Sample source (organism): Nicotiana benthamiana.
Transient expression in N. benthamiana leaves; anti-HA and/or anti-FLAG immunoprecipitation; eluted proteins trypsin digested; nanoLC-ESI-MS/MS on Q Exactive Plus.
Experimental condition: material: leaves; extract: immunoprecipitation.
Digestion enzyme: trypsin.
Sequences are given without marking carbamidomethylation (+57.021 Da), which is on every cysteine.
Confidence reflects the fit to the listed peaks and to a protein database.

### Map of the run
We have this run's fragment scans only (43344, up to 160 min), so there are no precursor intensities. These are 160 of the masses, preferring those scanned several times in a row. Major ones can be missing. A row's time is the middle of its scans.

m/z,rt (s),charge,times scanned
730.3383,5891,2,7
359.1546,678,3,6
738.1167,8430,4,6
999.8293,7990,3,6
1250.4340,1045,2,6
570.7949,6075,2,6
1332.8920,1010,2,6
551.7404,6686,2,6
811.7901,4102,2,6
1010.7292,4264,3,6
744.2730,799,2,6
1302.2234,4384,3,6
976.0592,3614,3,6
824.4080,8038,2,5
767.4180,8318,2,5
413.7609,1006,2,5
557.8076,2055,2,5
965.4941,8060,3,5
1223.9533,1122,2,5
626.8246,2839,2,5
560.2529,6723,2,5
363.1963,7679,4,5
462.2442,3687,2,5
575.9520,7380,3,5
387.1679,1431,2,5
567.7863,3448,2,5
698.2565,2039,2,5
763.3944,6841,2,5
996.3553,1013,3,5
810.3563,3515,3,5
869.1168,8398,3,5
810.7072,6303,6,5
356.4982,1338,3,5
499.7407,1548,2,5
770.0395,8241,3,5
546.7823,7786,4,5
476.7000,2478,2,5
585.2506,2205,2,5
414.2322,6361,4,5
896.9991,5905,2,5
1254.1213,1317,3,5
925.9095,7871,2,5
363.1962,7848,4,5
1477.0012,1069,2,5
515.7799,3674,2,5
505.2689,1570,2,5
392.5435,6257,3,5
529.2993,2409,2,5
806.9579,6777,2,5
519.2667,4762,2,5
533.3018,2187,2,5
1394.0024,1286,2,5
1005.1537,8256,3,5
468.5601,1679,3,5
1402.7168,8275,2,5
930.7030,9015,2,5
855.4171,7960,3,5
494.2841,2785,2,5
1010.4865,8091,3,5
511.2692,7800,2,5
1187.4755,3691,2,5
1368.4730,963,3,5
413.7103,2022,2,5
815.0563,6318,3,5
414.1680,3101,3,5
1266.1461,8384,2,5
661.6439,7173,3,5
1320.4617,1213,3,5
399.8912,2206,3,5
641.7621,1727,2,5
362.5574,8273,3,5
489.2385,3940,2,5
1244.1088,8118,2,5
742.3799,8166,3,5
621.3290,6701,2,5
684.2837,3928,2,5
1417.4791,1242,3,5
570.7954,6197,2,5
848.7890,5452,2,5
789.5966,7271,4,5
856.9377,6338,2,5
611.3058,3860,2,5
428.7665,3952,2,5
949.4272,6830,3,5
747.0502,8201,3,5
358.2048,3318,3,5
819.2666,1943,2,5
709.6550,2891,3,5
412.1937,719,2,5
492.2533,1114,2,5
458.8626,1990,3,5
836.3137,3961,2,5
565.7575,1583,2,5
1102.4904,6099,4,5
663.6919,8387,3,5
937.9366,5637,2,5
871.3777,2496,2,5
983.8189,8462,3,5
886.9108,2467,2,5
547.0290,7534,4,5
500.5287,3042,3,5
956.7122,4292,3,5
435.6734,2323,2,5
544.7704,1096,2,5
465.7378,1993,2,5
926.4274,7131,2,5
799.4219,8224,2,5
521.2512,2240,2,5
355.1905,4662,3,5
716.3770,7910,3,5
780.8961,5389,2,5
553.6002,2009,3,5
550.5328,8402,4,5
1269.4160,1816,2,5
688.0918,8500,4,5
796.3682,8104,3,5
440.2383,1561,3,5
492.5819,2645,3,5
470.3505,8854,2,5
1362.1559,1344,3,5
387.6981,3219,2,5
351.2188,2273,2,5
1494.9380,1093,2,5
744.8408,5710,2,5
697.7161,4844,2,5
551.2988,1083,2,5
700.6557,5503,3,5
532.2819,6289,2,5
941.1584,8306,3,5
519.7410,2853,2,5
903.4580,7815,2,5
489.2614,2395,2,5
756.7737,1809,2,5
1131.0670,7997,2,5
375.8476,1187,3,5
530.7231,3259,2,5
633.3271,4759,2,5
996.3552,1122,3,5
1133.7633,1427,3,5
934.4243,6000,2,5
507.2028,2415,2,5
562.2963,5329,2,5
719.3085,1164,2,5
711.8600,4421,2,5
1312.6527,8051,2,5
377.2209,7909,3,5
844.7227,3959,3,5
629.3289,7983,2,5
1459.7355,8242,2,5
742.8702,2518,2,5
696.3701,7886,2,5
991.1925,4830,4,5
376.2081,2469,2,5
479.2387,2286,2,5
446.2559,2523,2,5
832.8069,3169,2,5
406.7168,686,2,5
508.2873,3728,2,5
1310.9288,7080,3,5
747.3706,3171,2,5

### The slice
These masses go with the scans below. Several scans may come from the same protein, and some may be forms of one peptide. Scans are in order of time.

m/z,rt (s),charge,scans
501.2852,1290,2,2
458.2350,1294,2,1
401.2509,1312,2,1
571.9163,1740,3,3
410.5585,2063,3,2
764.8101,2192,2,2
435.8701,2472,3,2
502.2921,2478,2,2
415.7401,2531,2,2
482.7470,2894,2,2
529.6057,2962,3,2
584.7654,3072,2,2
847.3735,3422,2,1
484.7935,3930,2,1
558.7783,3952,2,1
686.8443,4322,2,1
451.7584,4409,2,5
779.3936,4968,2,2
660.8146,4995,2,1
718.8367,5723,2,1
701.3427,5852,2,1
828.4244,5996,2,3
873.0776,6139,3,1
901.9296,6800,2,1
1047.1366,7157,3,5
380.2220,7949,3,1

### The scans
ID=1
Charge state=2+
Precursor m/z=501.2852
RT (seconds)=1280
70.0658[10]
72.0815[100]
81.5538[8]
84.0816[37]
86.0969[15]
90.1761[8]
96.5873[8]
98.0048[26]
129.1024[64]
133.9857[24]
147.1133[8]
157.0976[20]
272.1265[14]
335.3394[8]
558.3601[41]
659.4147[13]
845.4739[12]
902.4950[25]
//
Top candidate: VGDATPSVKK
Certainty: confident, 99%
Protein: Splicing factor 3B subunit 1 (LOC104224074, A0A1U7WH24, Nicotiana sylvestris)
Annotation: 72.0815 -> Imm-V, 129.1024 -> a2, 558.3601 -> y5, 84.0816 -> Imm-K-17, 902.4950 -> y9, 157.0976 -> b2, 272.1265 -> b3, 659.4147 -> y6, 845.4739 -> y8, 70.0658 -> Imm-P, 147.1133 -> y1

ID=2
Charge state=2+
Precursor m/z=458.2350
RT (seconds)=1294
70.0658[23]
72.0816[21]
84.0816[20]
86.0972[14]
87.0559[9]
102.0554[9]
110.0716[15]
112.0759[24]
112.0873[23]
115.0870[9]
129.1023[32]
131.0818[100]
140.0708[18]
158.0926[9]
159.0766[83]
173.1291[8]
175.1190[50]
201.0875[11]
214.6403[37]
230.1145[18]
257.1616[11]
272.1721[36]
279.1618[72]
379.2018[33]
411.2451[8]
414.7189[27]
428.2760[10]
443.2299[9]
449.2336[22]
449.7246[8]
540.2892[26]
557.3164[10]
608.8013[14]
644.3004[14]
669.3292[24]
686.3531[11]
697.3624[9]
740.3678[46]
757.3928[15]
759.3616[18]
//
Top candidate: SAAEERPR
Certainty: confident, 99%
Protein: 29 kDa ribonucleoprotein B, chloroplastic (Q08937, Nicotiana sylvestris)
Annotation: 131.0818 -> a2, 159.0766 -> b2, 279.1618 -> y4^2+, 175.1190 -> y1, 740.3678 -> y6-17, 272.1721 -> y2, 379.2018 -> y6^2+, 414.7189 -> y7^2+, 540.2892 -> y4-17, 669.3292 -> y5-17, 112.0873 -> Imm-R-17, 70.0658 -> Imm-P, 449.2336 -> parent-18^2+, 230.1145 -> b3, 757.3928 -> y6, 644.3004 -> b6, 201.0875 -> internal AE, 686.3531 -> y5, 557.3164 -> y4, 428.2760 -> y3, 158.0926 -> y1-17, 102.0554 -> Imm-E, 411.2451 -> y3-17, 449.7246 -> parent-17^2+

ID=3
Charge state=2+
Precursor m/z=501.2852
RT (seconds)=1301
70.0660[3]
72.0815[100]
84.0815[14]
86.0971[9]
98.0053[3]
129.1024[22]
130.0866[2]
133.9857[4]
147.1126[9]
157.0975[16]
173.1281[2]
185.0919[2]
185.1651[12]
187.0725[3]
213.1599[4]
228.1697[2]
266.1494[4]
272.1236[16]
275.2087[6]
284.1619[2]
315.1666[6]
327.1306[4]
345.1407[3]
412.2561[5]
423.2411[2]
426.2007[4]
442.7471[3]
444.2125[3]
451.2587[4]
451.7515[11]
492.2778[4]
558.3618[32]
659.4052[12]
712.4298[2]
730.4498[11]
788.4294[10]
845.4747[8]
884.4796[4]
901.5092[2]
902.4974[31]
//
Same precursor as scan 1 and at about the same time. The peaks in common include scan 1's b2, b3, y1, y5, y6, y8 and y9.
Top candidate: VGDATPSVKK
Certainty: confident, 99%
Protein: Splicing factor 3B subunit 1 (LOC104224074, A0A1U7WH24, Nicotiana sylvestris)
Annotation: 72.0815 -> Imm-V, 558.3618 -> y5, 902.4974 -> y9, 129.1024 -> a2, 157.0975 -> b2, 272.1236 -> b3, 84.0815 -> Imm-K-17, 659.4052 -> y6, 451.7515 -> y9^2+, 730.4498 -> y7, 147.1126 -> y1, 845.4747 -> y8, 275.2087 -> y2, 412.2561 -> internal PSVK, 492.2778 -> parent-18^2+, 884.4796 -> y9-18, 266.1494 -> internal PSV-18, 426.2007 -> b5-18, 442.7471 -> y9-18^2+, 70.0660 -> Imm-P, 187.0725 -> internal DA, 345.1407 -> internal GDAT, 444.2125 -> b5, 130.0866 -> y1-17, 423.2411 -> y8^2+, 228.1697 -> internal VK, 284.1619 -> internal PSV, 185.0919 -> internal PS, 712.4298 -> y7-18

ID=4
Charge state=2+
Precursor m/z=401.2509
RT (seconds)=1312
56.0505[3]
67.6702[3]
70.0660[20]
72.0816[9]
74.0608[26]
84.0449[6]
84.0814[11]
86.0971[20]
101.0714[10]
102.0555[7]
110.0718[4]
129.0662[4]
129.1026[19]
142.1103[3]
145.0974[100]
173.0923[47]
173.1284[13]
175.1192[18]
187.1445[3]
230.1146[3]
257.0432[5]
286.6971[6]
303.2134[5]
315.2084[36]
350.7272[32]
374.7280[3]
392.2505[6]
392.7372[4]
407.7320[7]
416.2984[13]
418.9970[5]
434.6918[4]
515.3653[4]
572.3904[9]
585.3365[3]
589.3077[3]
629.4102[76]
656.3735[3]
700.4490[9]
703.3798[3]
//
Top candidate: TAGGVLKR
Certainty: confident, 99%
Protein: RNA helicase (LOC104236065, A0A1U7XMN8, Nicotiana sylvestris)
Annotation: 145.0974 -> a2, 629.4102 -> y6, 173.0923 -> b2, 315.2084 -> y6^2+, 350.7272 -> y7^2+, 74.0608 -> a1, 86.0971 -> Imm-L/I, 175.1192 -> y1, 416.2984 -> y3, 84.0814 -> Imm-K-17, 101.0714 -> internal AG-28, 700.4490 -> y7, 72.0816 -> Imm-V, 572.3904 -> y5, 286.6971 -> y5^2+, 392.2505 -> parent-18^2+, 303.2134 -> y2, 129.0662 -> internal AG, 515.3653 -> y4, 392.7372 -> parent-17^2+, 230.1146 -> b3

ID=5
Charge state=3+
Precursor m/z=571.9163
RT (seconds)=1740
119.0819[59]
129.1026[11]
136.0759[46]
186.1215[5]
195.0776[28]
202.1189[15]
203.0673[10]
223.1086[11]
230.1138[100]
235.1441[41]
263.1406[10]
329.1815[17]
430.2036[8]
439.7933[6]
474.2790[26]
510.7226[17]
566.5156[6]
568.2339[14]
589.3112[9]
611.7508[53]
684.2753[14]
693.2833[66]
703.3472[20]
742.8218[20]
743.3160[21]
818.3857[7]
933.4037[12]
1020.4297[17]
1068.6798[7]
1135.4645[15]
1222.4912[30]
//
Top candidate: TQVYSDSDDNDGGRGK
Certainty: confident, 99%
Protein: ATP-dependent RNA helicase (LOC107780767, A0A1S3YXI7, Nicotiana tabacum)
Annotation: 230.1138 -> b2, 693.2833 -> y13^2+, 611.7508 -> y12^2+, 136.0759 -> Imm-Y, 235.1441 -> internal VY-28, 1222.4912 -> y12, 474.2790 -> y5, 742.8218 -> y14^2+, 703.3472 -> y7, 1020.4297 -> y10, 329.1815 -> b3, 510.7226 -> y10^2+, 1135.4645 -> y11, 202.1189 -> a2, 568.2339 -> y11^2+, 684.2753 -> y13-18^2+, 933.4037 -> y9, 129.1026 -> y1-18, 263.1406 -> internal VY, 203.0673 -> internal SD, 589.3112 -> y6, 818.3857 -> y8

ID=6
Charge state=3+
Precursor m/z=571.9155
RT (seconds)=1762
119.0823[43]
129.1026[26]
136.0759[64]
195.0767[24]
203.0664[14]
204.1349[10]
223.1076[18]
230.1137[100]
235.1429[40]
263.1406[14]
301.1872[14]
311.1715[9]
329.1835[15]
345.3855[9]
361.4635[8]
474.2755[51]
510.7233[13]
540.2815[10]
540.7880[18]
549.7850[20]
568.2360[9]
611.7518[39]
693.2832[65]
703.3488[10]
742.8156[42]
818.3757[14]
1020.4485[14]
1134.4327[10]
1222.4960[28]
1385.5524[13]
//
The same precursor as scan 5 and at about the same time. The peaks in common include that scan's y7, y8, y10^2+, y11^2+, y12, y12^2+, y13^2+ and y14^2+.
Top candidate: TQVYSDSDDNDGGRGK
Certainty: confident, 99%
Protein: ATP-dependent RNA helicase (LOC107780767, A0A1S3YXI7, Nicotiana tabacum)
Annotation: 230.1137 -> b2, 693.2832 -> y13^2+, 136.0759 -> Imm-Y, 474.2755 -> y5, 742.8156 -> y14^2+, 235.1429 -> internal VY-28, 611.7518 -> y12^2+, 1222.4960 -> y12, 129.1026 -> y1-18, 329.1835 -> b3, 818.3757 -> y8, 301.1872 -> a3, 203.0664 -> internal SD, 263.1406 -> internal VY, 1385.5524 -> y13, 510.7233 -> y10^2+, 703.3488 -> y7, 204.1349 -> y2, 568.2360 -> y11^2+, 311.1715 -> b3-18

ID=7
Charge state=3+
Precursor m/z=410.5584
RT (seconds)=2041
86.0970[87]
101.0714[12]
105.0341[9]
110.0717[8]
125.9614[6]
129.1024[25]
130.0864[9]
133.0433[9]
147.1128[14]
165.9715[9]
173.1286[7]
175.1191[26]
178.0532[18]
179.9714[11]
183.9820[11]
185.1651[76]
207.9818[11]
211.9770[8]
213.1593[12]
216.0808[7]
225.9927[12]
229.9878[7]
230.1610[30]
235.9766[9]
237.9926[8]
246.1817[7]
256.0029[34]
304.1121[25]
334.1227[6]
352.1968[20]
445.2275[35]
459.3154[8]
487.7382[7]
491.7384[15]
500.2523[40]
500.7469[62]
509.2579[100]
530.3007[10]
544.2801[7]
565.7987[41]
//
Top candidate: VIQADEDKRR
Certainty: confident, 99%
Protein: 30S ribosomal protein S1, chloroplastic (LOC104214129, A0A1U7V6P7, Nicotiana sylvestris)
Annotation: 509.2579 -> y8^2+, 86.0970 -> Imm-L/I, 185.1651 -> a2, 500.7469 -> y8-17^2+, 565.7987 -> y9^2+, 500.2523 -> y8-18^2+, 445.2275 -> y7^2+, 230.1610 -> y3^2+, 175.1191 -> y1, 352.1968 -> y5^2+, 101.0714 -> Imm-Q, 213.1593 -> b2, 459.3154 -> y3

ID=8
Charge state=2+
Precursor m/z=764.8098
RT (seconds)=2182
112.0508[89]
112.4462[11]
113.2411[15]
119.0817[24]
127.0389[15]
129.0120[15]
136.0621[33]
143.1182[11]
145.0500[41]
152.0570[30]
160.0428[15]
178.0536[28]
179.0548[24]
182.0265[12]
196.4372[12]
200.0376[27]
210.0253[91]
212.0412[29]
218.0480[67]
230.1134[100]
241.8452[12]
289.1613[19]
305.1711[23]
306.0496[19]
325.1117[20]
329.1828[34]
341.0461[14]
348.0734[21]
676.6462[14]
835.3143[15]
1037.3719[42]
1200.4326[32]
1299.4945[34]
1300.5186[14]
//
Relative to scan 6, the neutral mass is about 185.12 Da lighter. Recurring here: scan 6's b2 and b3. Shifted by that mass: that scan's y5 to 289.1613 (y3 here), y12 to 1037.3719 (y10 here), y13 to 1200.4326 (y11 here).
Top candidate: TQVYSDSDDNDGGR
Certainty: probable, 90%
Protein: ATP-dependent RNA helicase (LOC107780767, A0A1S3YXI7, Nicotiana tabacum)
Annotation: 230.1134 -> b2, 1037.3719 -> y10, 329.1828 -> b3, 1299.4945 -> y12, 1200.4326 -> y11, 289.1613 -> y3, 835.3143 -> y8

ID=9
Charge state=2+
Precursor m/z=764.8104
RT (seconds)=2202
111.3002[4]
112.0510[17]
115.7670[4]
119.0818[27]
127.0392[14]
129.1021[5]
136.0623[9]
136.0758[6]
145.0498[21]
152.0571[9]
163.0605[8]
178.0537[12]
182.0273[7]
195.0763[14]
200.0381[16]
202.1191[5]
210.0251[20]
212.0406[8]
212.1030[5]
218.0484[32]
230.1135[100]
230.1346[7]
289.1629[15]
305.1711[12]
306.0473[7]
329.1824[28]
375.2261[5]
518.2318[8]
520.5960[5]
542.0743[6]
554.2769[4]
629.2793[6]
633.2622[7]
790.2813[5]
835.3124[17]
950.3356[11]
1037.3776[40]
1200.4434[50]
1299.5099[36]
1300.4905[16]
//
The same precursor as scan 8 and at about the same time. Shared peaks include that scan's b2, b3, y3, y8, y10, y11 and y12.
Top candidate: TQVYSDSDDNDGGR
Certainty: confident, 99%
Protein: ATP-dependent RNA helicase (LOC107780767, A0A1S3YXI7, Nicotiana tabacum)
Annotation: 230.1135 -> b2, 1200.4434 -> y11, 1037.3776 -> y10, 1299.5099 -> y12, 329.1824 -> b3, 835.3124 -> y8, 289.1629 -> y3, 518.2318 -> y5, 633.2622 -> y6, 136.0758 -> Imm-Y, 212.1030 -> b2-18, 202.1191 -> a2

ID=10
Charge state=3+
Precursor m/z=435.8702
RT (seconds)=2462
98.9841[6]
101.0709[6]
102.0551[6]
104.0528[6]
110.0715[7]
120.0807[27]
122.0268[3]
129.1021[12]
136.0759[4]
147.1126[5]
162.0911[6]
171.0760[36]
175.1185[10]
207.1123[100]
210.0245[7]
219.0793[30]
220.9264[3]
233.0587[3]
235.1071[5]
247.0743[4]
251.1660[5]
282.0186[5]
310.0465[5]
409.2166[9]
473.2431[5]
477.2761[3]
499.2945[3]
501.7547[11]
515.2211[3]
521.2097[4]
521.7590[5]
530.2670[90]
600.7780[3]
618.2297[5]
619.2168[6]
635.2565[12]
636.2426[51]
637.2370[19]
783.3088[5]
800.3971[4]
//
Top candidate: DMGGQGGSDRLGR
Certainty: confident, 99%
Protein: a variant or close relative of ATP-dependent RNA helicase (LOC107780767, A0A1S3YXI7, Nicotiana tabacum)
Annotation: 530.2670 -> y11^2+, 219.0793 -> a2, 501.7547 -> y10^2+, 175.1185 -> y1, 409.2166 -> y8^2+, 101.0709 -> Imm-Q, 104.0528 -> Imm-M, 251.1660 -> y4^2+, 473.2431 -> y9^2+, 521.7590 -> y11-17^2+, 247.0743 -> b2, 800.3971 -> y8-17

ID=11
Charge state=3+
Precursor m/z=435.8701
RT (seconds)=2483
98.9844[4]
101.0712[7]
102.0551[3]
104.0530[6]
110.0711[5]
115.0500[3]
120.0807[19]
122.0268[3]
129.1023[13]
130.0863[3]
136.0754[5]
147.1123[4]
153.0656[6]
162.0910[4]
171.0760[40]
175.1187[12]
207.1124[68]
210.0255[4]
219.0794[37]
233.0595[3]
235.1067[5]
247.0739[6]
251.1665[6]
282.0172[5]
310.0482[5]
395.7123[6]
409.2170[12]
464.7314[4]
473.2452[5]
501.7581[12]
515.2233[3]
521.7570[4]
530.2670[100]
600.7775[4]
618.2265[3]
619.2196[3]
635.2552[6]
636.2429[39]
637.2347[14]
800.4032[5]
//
The same precursor as scan 10 and at about the same time. Recurring here: that scan's b2, y1, y4^2+, y8^2+, y9^2+, y10^2+ and y11^2+.
Top candidate: DMGGQGGSDRLGR
Certainty: confident, 99%
Protein: a variant or close relative of ATP-dependent RNA helicase (LOC107780767, A0A1S3YXI7, Nicotiana tabacum)
Annotation: 530.2670 -> y11^2+, 219.0794 -> a2, 501.7581 -> y10^2+, 175.1187 -> y1, 409.2170 -> y8^2+, 101.0712 -> Imm-Q, 247.0739 -> b2, 104.0530 -> Imm-M, 251.1665 -> y4^2+, 473.2452 -> y9^2+, 800.4032 -> y8-17, 521.7570 -> y11-17^2+, 464.7314 -> y9-17^2+, 115.0500 -> internal GG

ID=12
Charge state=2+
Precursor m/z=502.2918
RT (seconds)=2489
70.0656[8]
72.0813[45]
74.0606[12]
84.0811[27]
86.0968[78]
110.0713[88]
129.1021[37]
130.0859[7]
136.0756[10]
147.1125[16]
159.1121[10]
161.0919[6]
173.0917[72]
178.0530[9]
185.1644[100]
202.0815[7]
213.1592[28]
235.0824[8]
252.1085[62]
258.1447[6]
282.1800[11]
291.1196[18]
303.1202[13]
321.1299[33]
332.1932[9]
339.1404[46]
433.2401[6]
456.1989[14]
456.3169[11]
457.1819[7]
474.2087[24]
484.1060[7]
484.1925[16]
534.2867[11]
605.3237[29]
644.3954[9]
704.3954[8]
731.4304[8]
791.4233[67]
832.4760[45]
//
Top candidate: VISVATTNAK
Certainty: confident, 99%
Protein: Uncharacterized protein LOC104212604 isoform X1 (LOC104212604, A0A1U7V5G3, Nicotiana sylvestris)
Annotation: 185.1644 -> a2, 86.0968 -> Imm-L/I, 173.0917 -> internal AT, 791.4233 -> y8, 72.0813 -> Imm-V, 129.1021 -> y1-18, 605.3237 -> y6, 213.1592 -> b2, 84.0811 -> Imm-K-17, 147.1125 -> y1, 74.0606 -> Imm-T, 282.1800 -> b3-18, 534.2867 -> y5, 332.1932 -> y3, 704.3954 -> y7, 130.0859 -> y1-17, 258.1447 -> internal SVA, 433.2401 -> y4

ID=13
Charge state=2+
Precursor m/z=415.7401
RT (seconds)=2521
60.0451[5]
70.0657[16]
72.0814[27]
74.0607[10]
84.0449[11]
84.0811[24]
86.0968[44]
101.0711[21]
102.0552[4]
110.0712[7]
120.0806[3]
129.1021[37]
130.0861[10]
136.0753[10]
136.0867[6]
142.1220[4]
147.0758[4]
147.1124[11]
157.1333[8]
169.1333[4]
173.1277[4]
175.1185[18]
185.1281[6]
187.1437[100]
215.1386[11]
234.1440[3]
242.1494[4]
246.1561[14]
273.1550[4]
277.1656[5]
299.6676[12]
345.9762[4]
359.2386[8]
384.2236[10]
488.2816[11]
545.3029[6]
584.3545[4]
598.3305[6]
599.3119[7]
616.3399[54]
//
Top candidate: TIQEIAR
Certainty: possible, 50%
Lower-ranked matches: TIQELAR - possible, 50%
Protein: 30S ribosomal protein S1, chloroplastic (LOC104214129, A0A1U7V6P7, Nicotiana sylvestris)
Annotation, taking the likeliest candidate: 187.1437 -> a2, 616.3399 -> y5, 86.0968 -> Imm-L/I, 101.0711 -> Imm-Q, 175.1185 -> y1, 246.1561 -> y2, 299.6676 -> y5-18^2+, 488.2816 -> y4, 215.1386 -> b2, 84.0449 -> Imm-E-18, 74.0607 -> a1, 359.2386 -> y3, 157.1333 -> internal IA-28, 599.3119 -> y5-17, 598.3305 -> y5-18, 185.1281 -> internal IA, 102.0552 -> Imm-E, 242.1494 -> internal IQ

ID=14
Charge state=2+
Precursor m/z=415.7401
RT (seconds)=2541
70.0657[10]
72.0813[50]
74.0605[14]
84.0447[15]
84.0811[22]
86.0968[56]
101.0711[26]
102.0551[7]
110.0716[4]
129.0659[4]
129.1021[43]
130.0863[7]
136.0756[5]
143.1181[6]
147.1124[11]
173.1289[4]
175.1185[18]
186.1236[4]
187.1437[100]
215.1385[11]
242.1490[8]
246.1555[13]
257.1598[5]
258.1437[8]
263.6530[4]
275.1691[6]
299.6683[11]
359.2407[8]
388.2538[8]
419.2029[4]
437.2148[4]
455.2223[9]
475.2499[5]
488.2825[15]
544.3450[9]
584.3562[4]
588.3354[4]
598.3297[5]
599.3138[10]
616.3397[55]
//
Top candidate: TIQEIAR
Certainty: possible, 50%
Lower-ranked matches: TIQELAR - possible, 50%
Protein: 30S ribosomal protein S1, chloroplastic (LOC104214129, A0A1U7V6P7, Nicotiana sylvestris)
Annotation, taking the likeliest candidate: 187.1437 -> a2, 86.0968 -> Imm-L/I, 616.3397 -> y5, 101.0711 -> Imm-Q, 175.1185 -> y1, 84.0447 -> Imm-E-18, 488.2825 -> y4, 74.0605 -> a1, 246.1555 -> y2, 215.1385 -> b2, 299.6683 -> y5-18^2+, 599.3138 -> y5-17, 359.2407 -> y3, 242.1490 -> internal IQ, 102.0551 -> Imm-E, 598.3297 -> y5-18

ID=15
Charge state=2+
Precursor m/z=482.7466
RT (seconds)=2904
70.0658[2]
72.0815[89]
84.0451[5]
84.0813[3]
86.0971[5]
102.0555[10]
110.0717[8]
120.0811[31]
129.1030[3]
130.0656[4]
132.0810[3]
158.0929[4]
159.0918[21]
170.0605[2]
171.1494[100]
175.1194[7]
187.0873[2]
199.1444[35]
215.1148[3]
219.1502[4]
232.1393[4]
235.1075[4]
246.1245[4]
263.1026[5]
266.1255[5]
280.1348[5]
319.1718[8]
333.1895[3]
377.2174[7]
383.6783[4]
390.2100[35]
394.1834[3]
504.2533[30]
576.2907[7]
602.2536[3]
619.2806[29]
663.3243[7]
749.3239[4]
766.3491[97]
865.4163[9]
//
Top candidate: VVFDNASGR
Certainty: confident, 99%
Protein: 28 kDa ribonucleoprotein, chloroplastic (LOC104227524, A0A1U7WDN5, Nicotiana sylvestris)
Annotation: 171.1494 -> a2, 766.3491 -> y7, 72.0815 -> Imm-V, 390.2100 -> y4, 199.1444 -> b2, 120.0811 -> Imm-F, 504.2533 -> y5, 619.2806 -> y6, 865.4163 -> y8, 319.1718 -> y3, 175.1194 -> y1, 263.1026 -> internal FD, 749.3239 -> y7-17, 235.1075 -> internal FD-28, 383.6783 -> y7^2+, 158.0929 -> y1-17, 232.1393 -> y2, 215.1148 -> y2-17, 602.2536 -> y6-17

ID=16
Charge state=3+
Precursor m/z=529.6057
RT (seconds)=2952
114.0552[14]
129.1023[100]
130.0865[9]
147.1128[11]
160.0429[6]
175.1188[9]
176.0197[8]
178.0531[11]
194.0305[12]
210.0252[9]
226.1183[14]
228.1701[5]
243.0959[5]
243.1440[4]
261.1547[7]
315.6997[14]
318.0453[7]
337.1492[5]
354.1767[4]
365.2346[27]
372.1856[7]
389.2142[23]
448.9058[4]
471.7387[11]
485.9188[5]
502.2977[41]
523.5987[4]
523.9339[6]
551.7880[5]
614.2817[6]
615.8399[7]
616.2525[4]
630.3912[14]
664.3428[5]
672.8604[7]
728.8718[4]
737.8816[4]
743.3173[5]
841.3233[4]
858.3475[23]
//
Top candidate: (ac)-AENKEEDVKLGANK
Certainty: confident, 99%
Protein: Aquaporin PIP1-5 (LOC104229197, A0A1U7WNC6, Nicotiana sylvestris)
Annotation: 129.1023 -> y1-18, 502.2977 -> y5, 365.2346 -> y7^2+, 389.2142 -> y4, 858.3475 -> b7, 114.0552 -> b1, 315.6997 -> y6^2+, 630.3912 -> y6, 147.1128 -> y1, 130.0865 -> y1-17, 672.8604 -> y12^2+, 615.8399 -> y11^2+, 261.1547 -> y2, 372.1856 -> y4-17, 523.9339 -> parent-17^3+, 614.2817 -> b5, 743.3173 -> b6, 664.3428 -> y12-17^2+, 243.0959 -> b2, 228.1701 -> internal VK, 551.7880 -> y10^2+, 728.8718 -> y13-17^2+, 448.9058 -> y12^3+, 523.5987 -> parent-18^3+, 841.3233 -> b7-17, 243.1440 -> y5-17^2+

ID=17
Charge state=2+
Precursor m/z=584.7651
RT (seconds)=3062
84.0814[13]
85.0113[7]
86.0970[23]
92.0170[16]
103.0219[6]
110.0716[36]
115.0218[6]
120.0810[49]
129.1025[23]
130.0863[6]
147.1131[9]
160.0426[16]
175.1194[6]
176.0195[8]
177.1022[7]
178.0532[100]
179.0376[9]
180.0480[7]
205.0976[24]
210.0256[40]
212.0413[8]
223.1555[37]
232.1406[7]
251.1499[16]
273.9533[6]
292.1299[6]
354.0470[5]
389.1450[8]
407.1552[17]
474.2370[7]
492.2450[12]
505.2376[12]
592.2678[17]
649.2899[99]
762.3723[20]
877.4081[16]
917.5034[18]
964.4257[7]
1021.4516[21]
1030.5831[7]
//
Top candidate: FGSDIGSGSEGR
Certainty: confident, 99%
Protein: ATP-dependent RNA helicase (LOC107780767, A0A1S3YXI7, Nicotiana tabacum)
Annotation: 649.2899 -> y7, 120.0810 -> Imm-F, 205.0976 -> b2, 86.0970 -> Imm-L/I, 1021.4516 -> y11, 762.3723 -> y8, 592.2678 -> y6, 407.1552 -> b4, 877.4081 -> y9, 505.2376 -> y5, 389.1450 -> b4-18, 177.1022 -> a2, 232.1406 -> y2, 964.4257 -> y10, 175.1194 -> y1, 292.1299 -> b3

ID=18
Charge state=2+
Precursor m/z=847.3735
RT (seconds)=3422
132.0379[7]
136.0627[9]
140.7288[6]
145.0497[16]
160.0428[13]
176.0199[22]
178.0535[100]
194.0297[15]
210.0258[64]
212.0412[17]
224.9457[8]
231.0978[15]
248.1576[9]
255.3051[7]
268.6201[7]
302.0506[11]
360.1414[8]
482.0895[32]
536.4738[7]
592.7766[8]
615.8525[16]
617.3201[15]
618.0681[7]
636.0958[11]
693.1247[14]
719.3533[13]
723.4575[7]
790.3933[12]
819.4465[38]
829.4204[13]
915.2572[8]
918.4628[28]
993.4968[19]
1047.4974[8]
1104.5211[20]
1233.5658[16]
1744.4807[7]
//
Top candidate: ETTEEGEGAAAAAEETK
Certainty: confident, 99%
Protein: 40S ribosomal protein S8 (LOC104231794, A0A1U7WX54, Nicotiana sylvestris)
Annotation: 918.4628 -> y10, 1104.5211 -> y12, 1233.5658 -> y13, 231.0978 -> b2, 719.3533 -> y7, 790.3933 -> y8, 248.1576 -> y2, 1047.4974 -> y11

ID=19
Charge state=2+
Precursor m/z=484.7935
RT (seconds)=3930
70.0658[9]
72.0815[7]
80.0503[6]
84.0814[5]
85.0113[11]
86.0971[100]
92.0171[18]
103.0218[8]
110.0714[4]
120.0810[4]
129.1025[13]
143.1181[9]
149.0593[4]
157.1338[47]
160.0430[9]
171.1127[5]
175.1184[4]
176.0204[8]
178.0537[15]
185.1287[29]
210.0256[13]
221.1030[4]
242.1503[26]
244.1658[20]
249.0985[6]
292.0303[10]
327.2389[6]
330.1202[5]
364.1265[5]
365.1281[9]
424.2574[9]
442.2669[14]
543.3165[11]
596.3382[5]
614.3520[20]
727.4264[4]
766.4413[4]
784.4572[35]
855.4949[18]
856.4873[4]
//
Top candidate: LAGLATPTPK
Certainty: confident, 99%
Protein: Splicing factor 3B subunit 1 (LOC104224074, A0A1U7WH24, Nicotiana sylvestris)
Annotation: 86.0971 -> Imm-L/I, 157.1338 -> a2, 784.4572 -> y8, 185.1287 -> b2, 242.1503 -> b3, 614.3520 -> y6, 244.1658 -> y2, 855.4949 -> y9, 442.2669 -> y4, 129.1025 -> y1-18, 543.3165 -> y5, 143.1181 -> internal GL-28, 70.0658 -> Imm-P, 424.2574 -> y4-18, 596.3382 -> y6-18, 84.0814 -> Imm-K-17, 171.1127 -> internal GL, 766.4413 -> y8-18

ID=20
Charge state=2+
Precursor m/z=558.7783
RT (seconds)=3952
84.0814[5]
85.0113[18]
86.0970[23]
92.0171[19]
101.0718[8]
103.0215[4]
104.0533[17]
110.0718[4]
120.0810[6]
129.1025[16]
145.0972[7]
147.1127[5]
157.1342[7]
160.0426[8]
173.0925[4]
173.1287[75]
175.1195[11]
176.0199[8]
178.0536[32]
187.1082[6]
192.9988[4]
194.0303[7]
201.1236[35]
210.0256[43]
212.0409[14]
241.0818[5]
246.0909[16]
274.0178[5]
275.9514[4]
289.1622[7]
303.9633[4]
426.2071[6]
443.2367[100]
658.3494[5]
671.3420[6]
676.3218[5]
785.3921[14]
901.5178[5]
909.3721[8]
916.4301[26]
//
Top candidate: TVMNIDPGNR
Certainty: confident, 99%
Protein: Uncharacterized transmembrane protein DDB_G0289901 (LOC104210960, A0A1U7UVL1, Nicotiana sylvestris)
Annotation: 443.2367 -> y4, 173.1287 -> a2, 201.1236 -> b2, 916.4301 -> y8, 86.0970 -> Imm-L/I, 104.0533 -> Imm-M, 246.0909 -> internal MN, 785.3921 -> y7, 175.1195 -> y1, 289.1622 -> y2, 671.3420 -> y6, 426.2071 -> y4-17

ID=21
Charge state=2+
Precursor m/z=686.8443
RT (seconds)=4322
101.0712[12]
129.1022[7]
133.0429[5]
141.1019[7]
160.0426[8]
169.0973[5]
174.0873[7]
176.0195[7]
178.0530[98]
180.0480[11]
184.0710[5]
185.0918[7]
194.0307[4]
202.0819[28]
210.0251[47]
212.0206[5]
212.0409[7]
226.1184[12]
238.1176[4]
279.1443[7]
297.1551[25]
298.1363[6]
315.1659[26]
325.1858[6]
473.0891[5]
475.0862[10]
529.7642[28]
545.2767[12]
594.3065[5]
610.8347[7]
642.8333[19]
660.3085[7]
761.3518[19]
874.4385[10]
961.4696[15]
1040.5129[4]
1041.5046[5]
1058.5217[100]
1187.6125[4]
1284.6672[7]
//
Top candidate: NSLPSLTDNNAAR
Certainty: confident, 99%
Protein: Uncharacterized protein LOC104212604 isoform X1 (LOC104212604, A0A1U7V5G3, Nicotiana sylvestris)
Annotation: 1058.5217 -> y10, 202.0819 -> b2, 529.7642 -> y10^2+, 315.1659 -> b3, 297.1551 -> b3-18, 761.3518 -> y7, 961.4696 -> y9, 545.2767 -> y5, 874.4385 -> y8, 185.0918 -> internal PS, 174.0873 -> a2, 660.3085 -> y6, 298.1363 -> b3-17, 184.0710 -> b2-18, 1040.5129 -> y10-18

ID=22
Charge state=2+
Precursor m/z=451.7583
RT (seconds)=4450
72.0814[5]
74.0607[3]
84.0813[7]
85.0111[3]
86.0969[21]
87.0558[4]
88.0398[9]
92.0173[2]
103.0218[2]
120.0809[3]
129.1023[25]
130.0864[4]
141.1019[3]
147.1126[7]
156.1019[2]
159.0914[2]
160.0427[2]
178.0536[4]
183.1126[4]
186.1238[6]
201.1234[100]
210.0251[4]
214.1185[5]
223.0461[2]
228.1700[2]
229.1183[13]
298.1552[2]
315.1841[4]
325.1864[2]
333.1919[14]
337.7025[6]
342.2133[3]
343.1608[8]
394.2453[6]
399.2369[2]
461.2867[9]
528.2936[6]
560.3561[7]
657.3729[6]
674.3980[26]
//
Top candidate: DINVKWK
Certainty: confident, 99%
Annotation: 201.1234 -> a2, 674.3980 -> y5, 129.1023 -> y1-18, 86.0969 -> Imm-L/I, 333.1919 -> y2, 229.1183 -> b2, 461.2867 -> y3, 88.0398 -> a1, 343.1608 -> b3, 147.1126 -> y1, 84.0813 -> Imm-K-17, 560.3561 -> y4, 337.7025 -> y5^2+, 528.2936 -> internal NVKW, 394.2453 -> y6^2+, 186.1238 -> internal NV-28, 657.3729 -> y5-17, 214.1185 -> internal NV, 72.0814 -> Imm-V, 315.1841 -> y2-18, 130.0864 -> y1-17, 87.0558 -> Imm-N, 342.2133 -> internal NVK, 159.0914 -> Imm-W, 228.1700 -> internal VK

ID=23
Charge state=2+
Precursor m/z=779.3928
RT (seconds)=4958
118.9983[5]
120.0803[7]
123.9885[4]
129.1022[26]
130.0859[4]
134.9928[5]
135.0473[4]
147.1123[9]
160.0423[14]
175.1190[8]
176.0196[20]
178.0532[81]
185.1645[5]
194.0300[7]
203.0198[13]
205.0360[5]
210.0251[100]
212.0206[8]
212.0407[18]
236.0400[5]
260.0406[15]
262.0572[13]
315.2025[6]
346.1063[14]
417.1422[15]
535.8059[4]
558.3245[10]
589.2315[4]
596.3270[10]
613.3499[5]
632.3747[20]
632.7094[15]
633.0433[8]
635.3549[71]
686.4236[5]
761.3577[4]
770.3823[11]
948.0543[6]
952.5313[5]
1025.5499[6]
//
Top candidate: (ac)-MDGAATGSVIPANRR
Certainty: confident, 99%
Protein: RNA helicase (LOC104214871, A0A1U7VDB3, Nicotiana sylvestris)
Annotation: 635.3549 -> y13^2+, 417.1422 -> b4, 346.1063 -> b3, 770.3823 -> parent-18^2+, 596.3270 -> y5-17, 175.1190 -> y1, 952.5313 -> y9-17, 613.3499 -> y5, 589.2315 -> b6, 535.8059 -> y10^2+

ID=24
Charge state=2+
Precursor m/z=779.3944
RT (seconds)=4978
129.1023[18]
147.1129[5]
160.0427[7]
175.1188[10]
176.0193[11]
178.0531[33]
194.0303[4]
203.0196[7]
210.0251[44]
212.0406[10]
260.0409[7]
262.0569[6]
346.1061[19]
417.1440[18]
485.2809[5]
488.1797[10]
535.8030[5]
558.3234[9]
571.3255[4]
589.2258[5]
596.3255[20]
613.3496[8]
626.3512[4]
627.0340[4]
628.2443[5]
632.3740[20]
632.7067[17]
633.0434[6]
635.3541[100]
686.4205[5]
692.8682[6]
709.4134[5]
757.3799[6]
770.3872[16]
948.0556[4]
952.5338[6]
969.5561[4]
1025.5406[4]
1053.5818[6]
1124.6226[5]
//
Same precursor as scan 23 and at about the same time. Recurring here: scan 23's b3, b4, b6, y1, y5, y10^2+ and y13^2+.
Top candidate: (ac)-MDGAATGSVIPANRR
Certainty: confident, 99%
Protein: RNA helicase (LOC104214871, A0A1U7VDB3, Nicotiana sylvestris)
Annotation: 635.3541 -> y13^2+, 596.3255 -> y5-17, 346.1061 -> b3, 417.1440 -> b4, 770.3872 -> parent-18^2+, 175.1188 -> y1, 488.1797 -> b5, 613.3496 -> y5, 952.5338 -> y9-17, 1053.5818 -> y10-17, 692.8682 -> y14^2+, 709.4134 -> y6-17, 628.2443 -> b7-18, 589.2258 -> b6, 1124.6226 -> y11-17, 535.8030 -> y10^2+, 485.2809 -> y9^2+, 969.5561 -> y9, 626.3512 -> y13-18^2+, 571.3255 -> y11^2+

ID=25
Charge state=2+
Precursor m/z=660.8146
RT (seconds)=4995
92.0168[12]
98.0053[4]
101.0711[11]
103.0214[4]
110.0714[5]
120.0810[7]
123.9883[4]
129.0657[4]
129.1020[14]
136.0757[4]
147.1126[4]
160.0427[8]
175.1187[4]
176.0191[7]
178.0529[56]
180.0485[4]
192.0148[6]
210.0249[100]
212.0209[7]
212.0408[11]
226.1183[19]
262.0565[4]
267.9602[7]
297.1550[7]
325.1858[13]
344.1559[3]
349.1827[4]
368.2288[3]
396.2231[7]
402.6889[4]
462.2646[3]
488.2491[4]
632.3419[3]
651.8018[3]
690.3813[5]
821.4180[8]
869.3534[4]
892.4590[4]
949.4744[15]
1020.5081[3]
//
Top candidate: AGDGAGAMEVLSSR
Certainty: confident, 99%
Protein: Uncharacterized transmembrane protein DDB_G0289901 (LOC104210960, A0A1U7UVL1, Nicotiana sylvestris)
Annotation: 949.4744 -> y9, 101.0711 -> a2, 821.4180 -> y7, 690.3813 -> y6, 175.1187 -> y1, 892.4590 -> y8, 349.1827 -> y3, 129.0657 -> b2, 462.2646 -> y4, 651.8018 -> parent-18^2+, 1020.5081 -> y10

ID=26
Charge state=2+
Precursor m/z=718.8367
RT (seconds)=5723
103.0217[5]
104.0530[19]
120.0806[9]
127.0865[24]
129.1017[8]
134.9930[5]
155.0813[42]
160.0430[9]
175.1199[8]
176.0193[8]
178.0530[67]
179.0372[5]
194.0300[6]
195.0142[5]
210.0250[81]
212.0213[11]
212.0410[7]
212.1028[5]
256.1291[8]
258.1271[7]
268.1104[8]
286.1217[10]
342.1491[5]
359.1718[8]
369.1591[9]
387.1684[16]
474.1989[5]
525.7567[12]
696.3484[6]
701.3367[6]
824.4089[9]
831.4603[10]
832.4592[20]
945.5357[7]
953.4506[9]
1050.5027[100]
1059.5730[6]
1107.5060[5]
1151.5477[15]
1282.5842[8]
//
Top candidate: GPMTPEQYNLMR
Certainty: confident, 99%
Protein: Splicing factor 3B subunit 1 (LOC104224074, A0A1U7WH24, Nicotiana sylvestris)
Annotation: 1050.5027 -> y8, 155.0813 -> b2, 127.0865 -> a2, 104.0530 -> Imm-M, 387.1684 -> b4, 1151.5477 -> y9, 525.7567 -> y8^2+, 286.1217 -> b3, 953.4506 -> y7, 369.1591 -> b4-18, 824.4089 -> y6, 268.1104 -> b3-18, 359.1718 -> a4, 175.1199 -> y1, 1282.5842 -> y10, 258.1271 -> a3, 696.3484 -> y5

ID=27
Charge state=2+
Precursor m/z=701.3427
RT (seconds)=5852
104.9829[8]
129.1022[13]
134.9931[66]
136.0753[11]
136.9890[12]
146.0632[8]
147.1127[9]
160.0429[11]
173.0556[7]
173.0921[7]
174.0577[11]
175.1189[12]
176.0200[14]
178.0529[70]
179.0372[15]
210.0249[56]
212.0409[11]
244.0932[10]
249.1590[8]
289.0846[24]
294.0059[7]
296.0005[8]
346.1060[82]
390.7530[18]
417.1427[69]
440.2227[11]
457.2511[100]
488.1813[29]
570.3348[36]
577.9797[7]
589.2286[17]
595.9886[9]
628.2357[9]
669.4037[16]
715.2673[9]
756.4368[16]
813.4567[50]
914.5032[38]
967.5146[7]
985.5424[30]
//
Against scan 23, this peptide measures about 156.10 Da lighter. Shared peaks include that scan's b3, b4, b6 and y1. Moved by the same mass: that scan's y5 to 457.2511 (y4 here).
Top candidate: (ac)-MDGAATGSVIPANR
Certainty: confident, 99%
Protein: RNA helicase (LOC104214871, A0A1U7VDB3, Nicotiana sylvestris)
Annotation: 457.2511 -> y4, 346.1060 -> b3, 417.1427 -> b4, 813.4567 -> y8, 914.5032 -> y9, 570.3348 -> y5, 985.5424 -> y10, 488.1813 -> b5, 289.0846 -> b2, 589.2286 -> b6, 669.4037 -> y6, 756.4368 -> y7, 175.1189 -> y1, 174.0577 -> b1, 440.2227 -> y4-17, 244.0932 -> internal DGA, 628.2357 -> b7-18, 715.2673 -> b8-18, 146.0632 -> a1, 173.0921 -> internal AT, 173.0556 -> internal DG

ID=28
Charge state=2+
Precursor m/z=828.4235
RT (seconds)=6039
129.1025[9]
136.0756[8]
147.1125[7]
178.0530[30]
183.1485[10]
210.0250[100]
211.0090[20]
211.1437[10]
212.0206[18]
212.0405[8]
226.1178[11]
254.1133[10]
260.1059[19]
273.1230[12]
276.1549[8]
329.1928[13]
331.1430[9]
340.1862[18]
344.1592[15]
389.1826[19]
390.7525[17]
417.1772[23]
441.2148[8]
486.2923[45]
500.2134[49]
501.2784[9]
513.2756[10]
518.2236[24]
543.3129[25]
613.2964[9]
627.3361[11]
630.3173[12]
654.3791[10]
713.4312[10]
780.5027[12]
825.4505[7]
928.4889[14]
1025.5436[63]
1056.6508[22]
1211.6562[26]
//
Top candidate: MQANPCQILVATPGR
Certainty: probable, 90%
Protein: ATP-dependent RNA helicase (LOC107780767, A0A1S3YXI7, Nicotiana tabacum)
Annotation: 1211.6562 -> y11, 260.1059 -> b2, 329.1928 -> y3, 713.4312 -> y7, 501.2784 -> y5, 331.1430 -> b3

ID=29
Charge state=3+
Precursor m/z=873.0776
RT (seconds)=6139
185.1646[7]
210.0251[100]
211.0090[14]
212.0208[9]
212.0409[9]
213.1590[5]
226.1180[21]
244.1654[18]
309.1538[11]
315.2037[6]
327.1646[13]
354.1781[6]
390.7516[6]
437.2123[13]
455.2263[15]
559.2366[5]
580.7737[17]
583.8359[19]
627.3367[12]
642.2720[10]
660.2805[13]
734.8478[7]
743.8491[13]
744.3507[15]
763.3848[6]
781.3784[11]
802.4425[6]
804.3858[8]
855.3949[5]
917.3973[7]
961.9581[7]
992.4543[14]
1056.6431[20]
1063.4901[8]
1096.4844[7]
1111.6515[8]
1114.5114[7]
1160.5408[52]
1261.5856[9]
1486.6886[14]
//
Top candidate: VADSDATPAGGATP(ox)GATPAGMSWDATPK at M+1
Certainty: possible, 50%
Lower-ranked matches: VADSDATP(ox)AGGATPGATPAGMSWDATPK at M+1 - unlikely, 35%
Protein: Splicing factor 3B subunit 1 (LOC104224074, A0A1U7WH24, Nicotiana sylvestris)
Annotation, taking the likeliest candidate: 1160.5408 -> y11, 226.1180 -> internal PAG, 244.1654 -> y2, 580.7737 -> y11^2+, 455.2263 -> internal PAGGAT, 992.4543 -> y9, 327.1646 -> internal TPAG, 660.2805 -> b7, 642.2720 -> b7-18, 1261.5856 -> y12, 1063.4901 -> y10, 804.3858 -> y7, 1096.4844 -> b13-18, 1114.5114 -> b13, 354.1781 -> internal PAGGA, 559.2366 -> b6

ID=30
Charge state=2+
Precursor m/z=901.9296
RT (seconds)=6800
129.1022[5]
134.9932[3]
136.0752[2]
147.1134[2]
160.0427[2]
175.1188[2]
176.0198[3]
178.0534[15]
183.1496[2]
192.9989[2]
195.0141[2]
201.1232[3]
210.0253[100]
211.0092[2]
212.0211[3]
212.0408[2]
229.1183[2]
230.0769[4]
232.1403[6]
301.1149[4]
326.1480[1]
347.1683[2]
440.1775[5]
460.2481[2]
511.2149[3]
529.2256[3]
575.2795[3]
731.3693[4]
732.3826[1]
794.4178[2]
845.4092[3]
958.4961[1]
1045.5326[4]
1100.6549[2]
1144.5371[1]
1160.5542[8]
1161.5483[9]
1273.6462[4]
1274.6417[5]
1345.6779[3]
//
Top candidate: EVNDAIDSLNGVDLDGR at M+1
Certainty: confident, 99%
Protein: 29 kDa ribonucleoprotein B, chloroplastic (Q08937, Nicotiana sylvestris)
Annotation: 1161.5483 -> y11 isotope, 1160.5542 -> y11, 232.1403 -> y2, 440.1775 -> b4-18, 1274.6417 -> y12 isotope, 301.1149 -> internal NDA, 731.3693 -> y7, 1045.5326 -> y10, 1273.6462 -> y12, 845.4092 -> y8, 575.2795 -> y5, 511.2149 -> b5-18, 529.2256 -> b5, 201.1232 -> a2, 460.2481 -> y4, 175.1188 -> y1, 229.1183 -> b2, 347.1683 -> y3, 958.4961 -> y9

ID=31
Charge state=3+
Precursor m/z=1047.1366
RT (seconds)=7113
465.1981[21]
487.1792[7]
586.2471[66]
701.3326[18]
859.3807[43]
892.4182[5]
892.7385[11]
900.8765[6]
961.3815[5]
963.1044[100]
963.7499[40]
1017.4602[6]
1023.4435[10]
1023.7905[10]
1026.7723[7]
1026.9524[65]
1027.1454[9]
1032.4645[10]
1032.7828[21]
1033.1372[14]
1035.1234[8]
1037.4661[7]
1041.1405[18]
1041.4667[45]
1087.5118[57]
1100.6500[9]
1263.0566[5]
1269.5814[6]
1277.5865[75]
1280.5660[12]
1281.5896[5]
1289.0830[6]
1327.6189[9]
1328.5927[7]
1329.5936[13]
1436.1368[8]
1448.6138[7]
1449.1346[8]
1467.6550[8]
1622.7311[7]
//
Top candidate: not identified

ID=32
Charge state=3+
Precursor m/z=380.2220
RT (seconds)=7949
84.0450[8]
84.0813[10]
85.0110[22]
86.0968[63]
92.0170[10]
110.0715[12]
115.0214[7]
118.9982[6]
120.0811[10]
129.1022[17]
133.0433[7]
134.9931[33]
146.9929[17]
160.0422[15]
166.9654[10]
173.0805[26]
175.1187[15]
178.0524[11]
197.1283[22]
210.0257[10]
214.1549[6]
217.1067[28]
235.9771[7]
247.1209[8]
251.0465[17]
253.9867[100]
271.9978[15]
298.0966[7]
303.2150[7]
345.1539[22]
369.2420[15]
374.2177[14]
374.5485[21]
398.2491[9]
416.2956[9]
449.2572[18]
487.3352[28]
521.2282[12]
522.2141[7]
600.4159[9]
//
Top candidate: QICHIALKR
Certainty: confident, 99%
Protein: ATP-dependent RNA helicase (LOC107780767, A0A1S3YXI7, Nicotiana tabacum)
Annotation: 86.0968 -> Imm-L/I, 487.3352 -> y4, 374.5485 -> parent-17^3+, 449.2572 -> y7^2+, 369.2420 -> y6^2+, 175.1187 -> y1, 374.2177 -> parent-18^3+, 521.2282 -> b4-18, 110.0715 -> Imm-H, 84.0813 -> Imm-K-17, 600.4159 -> y5, 416.2956 -> y3, 84.0450 -> Imm-Q-17, 303.2150 -> y2, 522.2141 -> b4-17, 133.0433 -> Imm-C(cam), 214.1549 -> a2

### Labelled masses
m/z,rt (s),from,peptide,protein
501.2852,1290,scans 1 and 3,VGDATPSVKK,Splicing factor 3B subunit 1 (A0A1U7WH24)
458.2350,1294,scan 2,SAAEERPR,"29 kDa ribonucleoprotein B, chloroplastic (Q08937)"
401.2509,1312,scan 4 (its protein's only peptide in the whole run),TAGGVLKR,RNA helicase (A0A1U7XMN8) (rests on one peptide)
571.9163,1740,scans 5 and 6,TQVYSDSDDNDGGRGK,ATP-dependent RNA helicase (A0A1S3YXI7)
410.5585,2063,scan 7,VIQADEDKRR,"30S ribosomal protein S1, chloroplastic (A0A1U7V6P7)"
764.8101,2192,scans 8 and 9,TQVYSDSDDNDGGR,ATP-dependent RNA helicase (A0A1S3YXI7)
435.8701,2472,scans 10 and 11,DMGGQGGSDRLGR,a variant or close relative of ATP-dependent RNA helicase (A0A1S3YXI7)
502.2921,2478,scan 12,VISVATTNAK,Uncharacterized protein LOC104212604 isoform X1 (A0A1U7V5G3)
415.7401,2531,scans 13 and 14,TIQEIAR (I or L uncertain),"30S ribosomal protein S1, chloroplastic (A0A1U7V6P7)"
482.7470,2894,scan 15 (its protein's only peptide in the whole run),VVFDNASGR,"28 kDa ribonucleoprotein, chloroplastic (A0A1U7WDN5) (rests on one peptide)"
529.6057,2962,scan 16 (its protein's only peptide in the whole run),(ac)-AENKEEDVKLGANK,Aquaporin PIP1-5 (A0A1U7WNC6) (rests on one peptide)
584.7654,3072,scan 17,FGSDIGSGSEGR,ATP-dependent RNA helicase (A0A1S3YXI7)
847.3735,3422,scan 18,ETTEEGEGAAAAAEETK,40S ribosomal protein S8 (A0A1U7WX54)
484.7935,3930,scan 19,LAGLATPTPK,Splicing factor 3B subunit 1 (A0A1U7WH24)
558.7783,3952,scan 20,TVMNIDPGNR,Uncharacterized transmembrane protein DDB_G0289901 (A0A1U7UVL1)
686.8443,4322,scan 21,NSLPSLTDNNAAR,Uncharacterized protein LOC104212604 isoform X1 (A0A1U7V5G3)
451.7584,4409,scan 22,DINVKWK,-
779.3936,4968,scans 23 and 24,(ac)-MDGAATGSVIPANRR,RNA helicase (A0A1U7VDB3)
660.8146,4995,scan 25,AGDGAGAMEVLSSR,Uncharacterized transmembrane protein DDB_G0289901 (A0A1U7UVL1)
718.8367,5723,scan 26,GPMTPEQYNLMR,Splicing factor 3B subunit 1 (A0A1U7WH24)
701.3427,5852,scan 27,(ac)-MDGAATGSVIPANR,RNA helicase (A0A1U7VDB3)
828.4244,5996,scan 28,MQANPCQILVATPGR,ATP-dependent RNA helicase (A0A1S3YXI7)
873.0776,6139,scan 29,VADSDATPAGGATP(ox)GATPAGMSWDATPK at M+1 (site uncertain),Splicing factor 3B subunit 1 (A0A1U7WH24)
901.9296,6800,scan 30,EVNDAIDSLNGVDLDGR at M+1,"29 kDa ribonucleoprotein B, chloroplastic (Q08937)"
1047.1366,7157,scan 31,unlabelled,-
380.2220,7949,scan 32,QICHIALKR,ATP-dependent RNA helicase (A0A1S3YXI7)

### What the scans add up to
- Scans 1, 3, 19, 26 and 29: 4 peptides of Splicing factor 3B subunit 1 (LOC104224074, A0A1U7WH24, Nicotiana sylvestris). These scans cover residues 218-227, 239-276 and 328-339 of its 1258 residues.
- Scans 2 and 30: 2 peptides of 29 kDa ribonucleoprotein B, chloroplastic (Q08937, Nicotiana sylvestris). These scans cover residues 260-276 and 281-288 of its 291 residues.
- Scans 5, 6, 8, 9, 10, 11, 17, 28 and 32: 6 peptides of ATP-dependent RNA helicase (LOC107780767, A0A1S3YXI7, Nicotiana tabacum) or of its close relatives.
- Scans 7, 13 and 14: 2 peptides of 30S ribosomal protein S1, chloroplastic (LOC104214129, A0A1U7V6P7, Nicotiana sylvestris). These scans cover residues 58-64 and 75-84 of its 300 residues.
- Scans 12 and 21: 2 peptides of Uncharacterized protein LOC104212604 isoform X1 (LOC104212604, A0A1U7V5G3, Nicotiana sylvestris). These scans cover residues 115-124 and 128-140 of its 187 residues.
- Scans 20 and 25: 2 peptides of Uncharacterized transmembrane protein DDB_G0289901 (LOC104210960, A0A1U7UVL1, Nicotiana sylvestris). These scans cover residues 425-438 and 491-500 of its 514 residues.
- Scans 23, 24 and 27: 2 peptides of RNA helicase (LOC104214871, A0A1U7VDB3, Nicotiana sylvestris). These scans cover residues 1-15 of its 409 residues.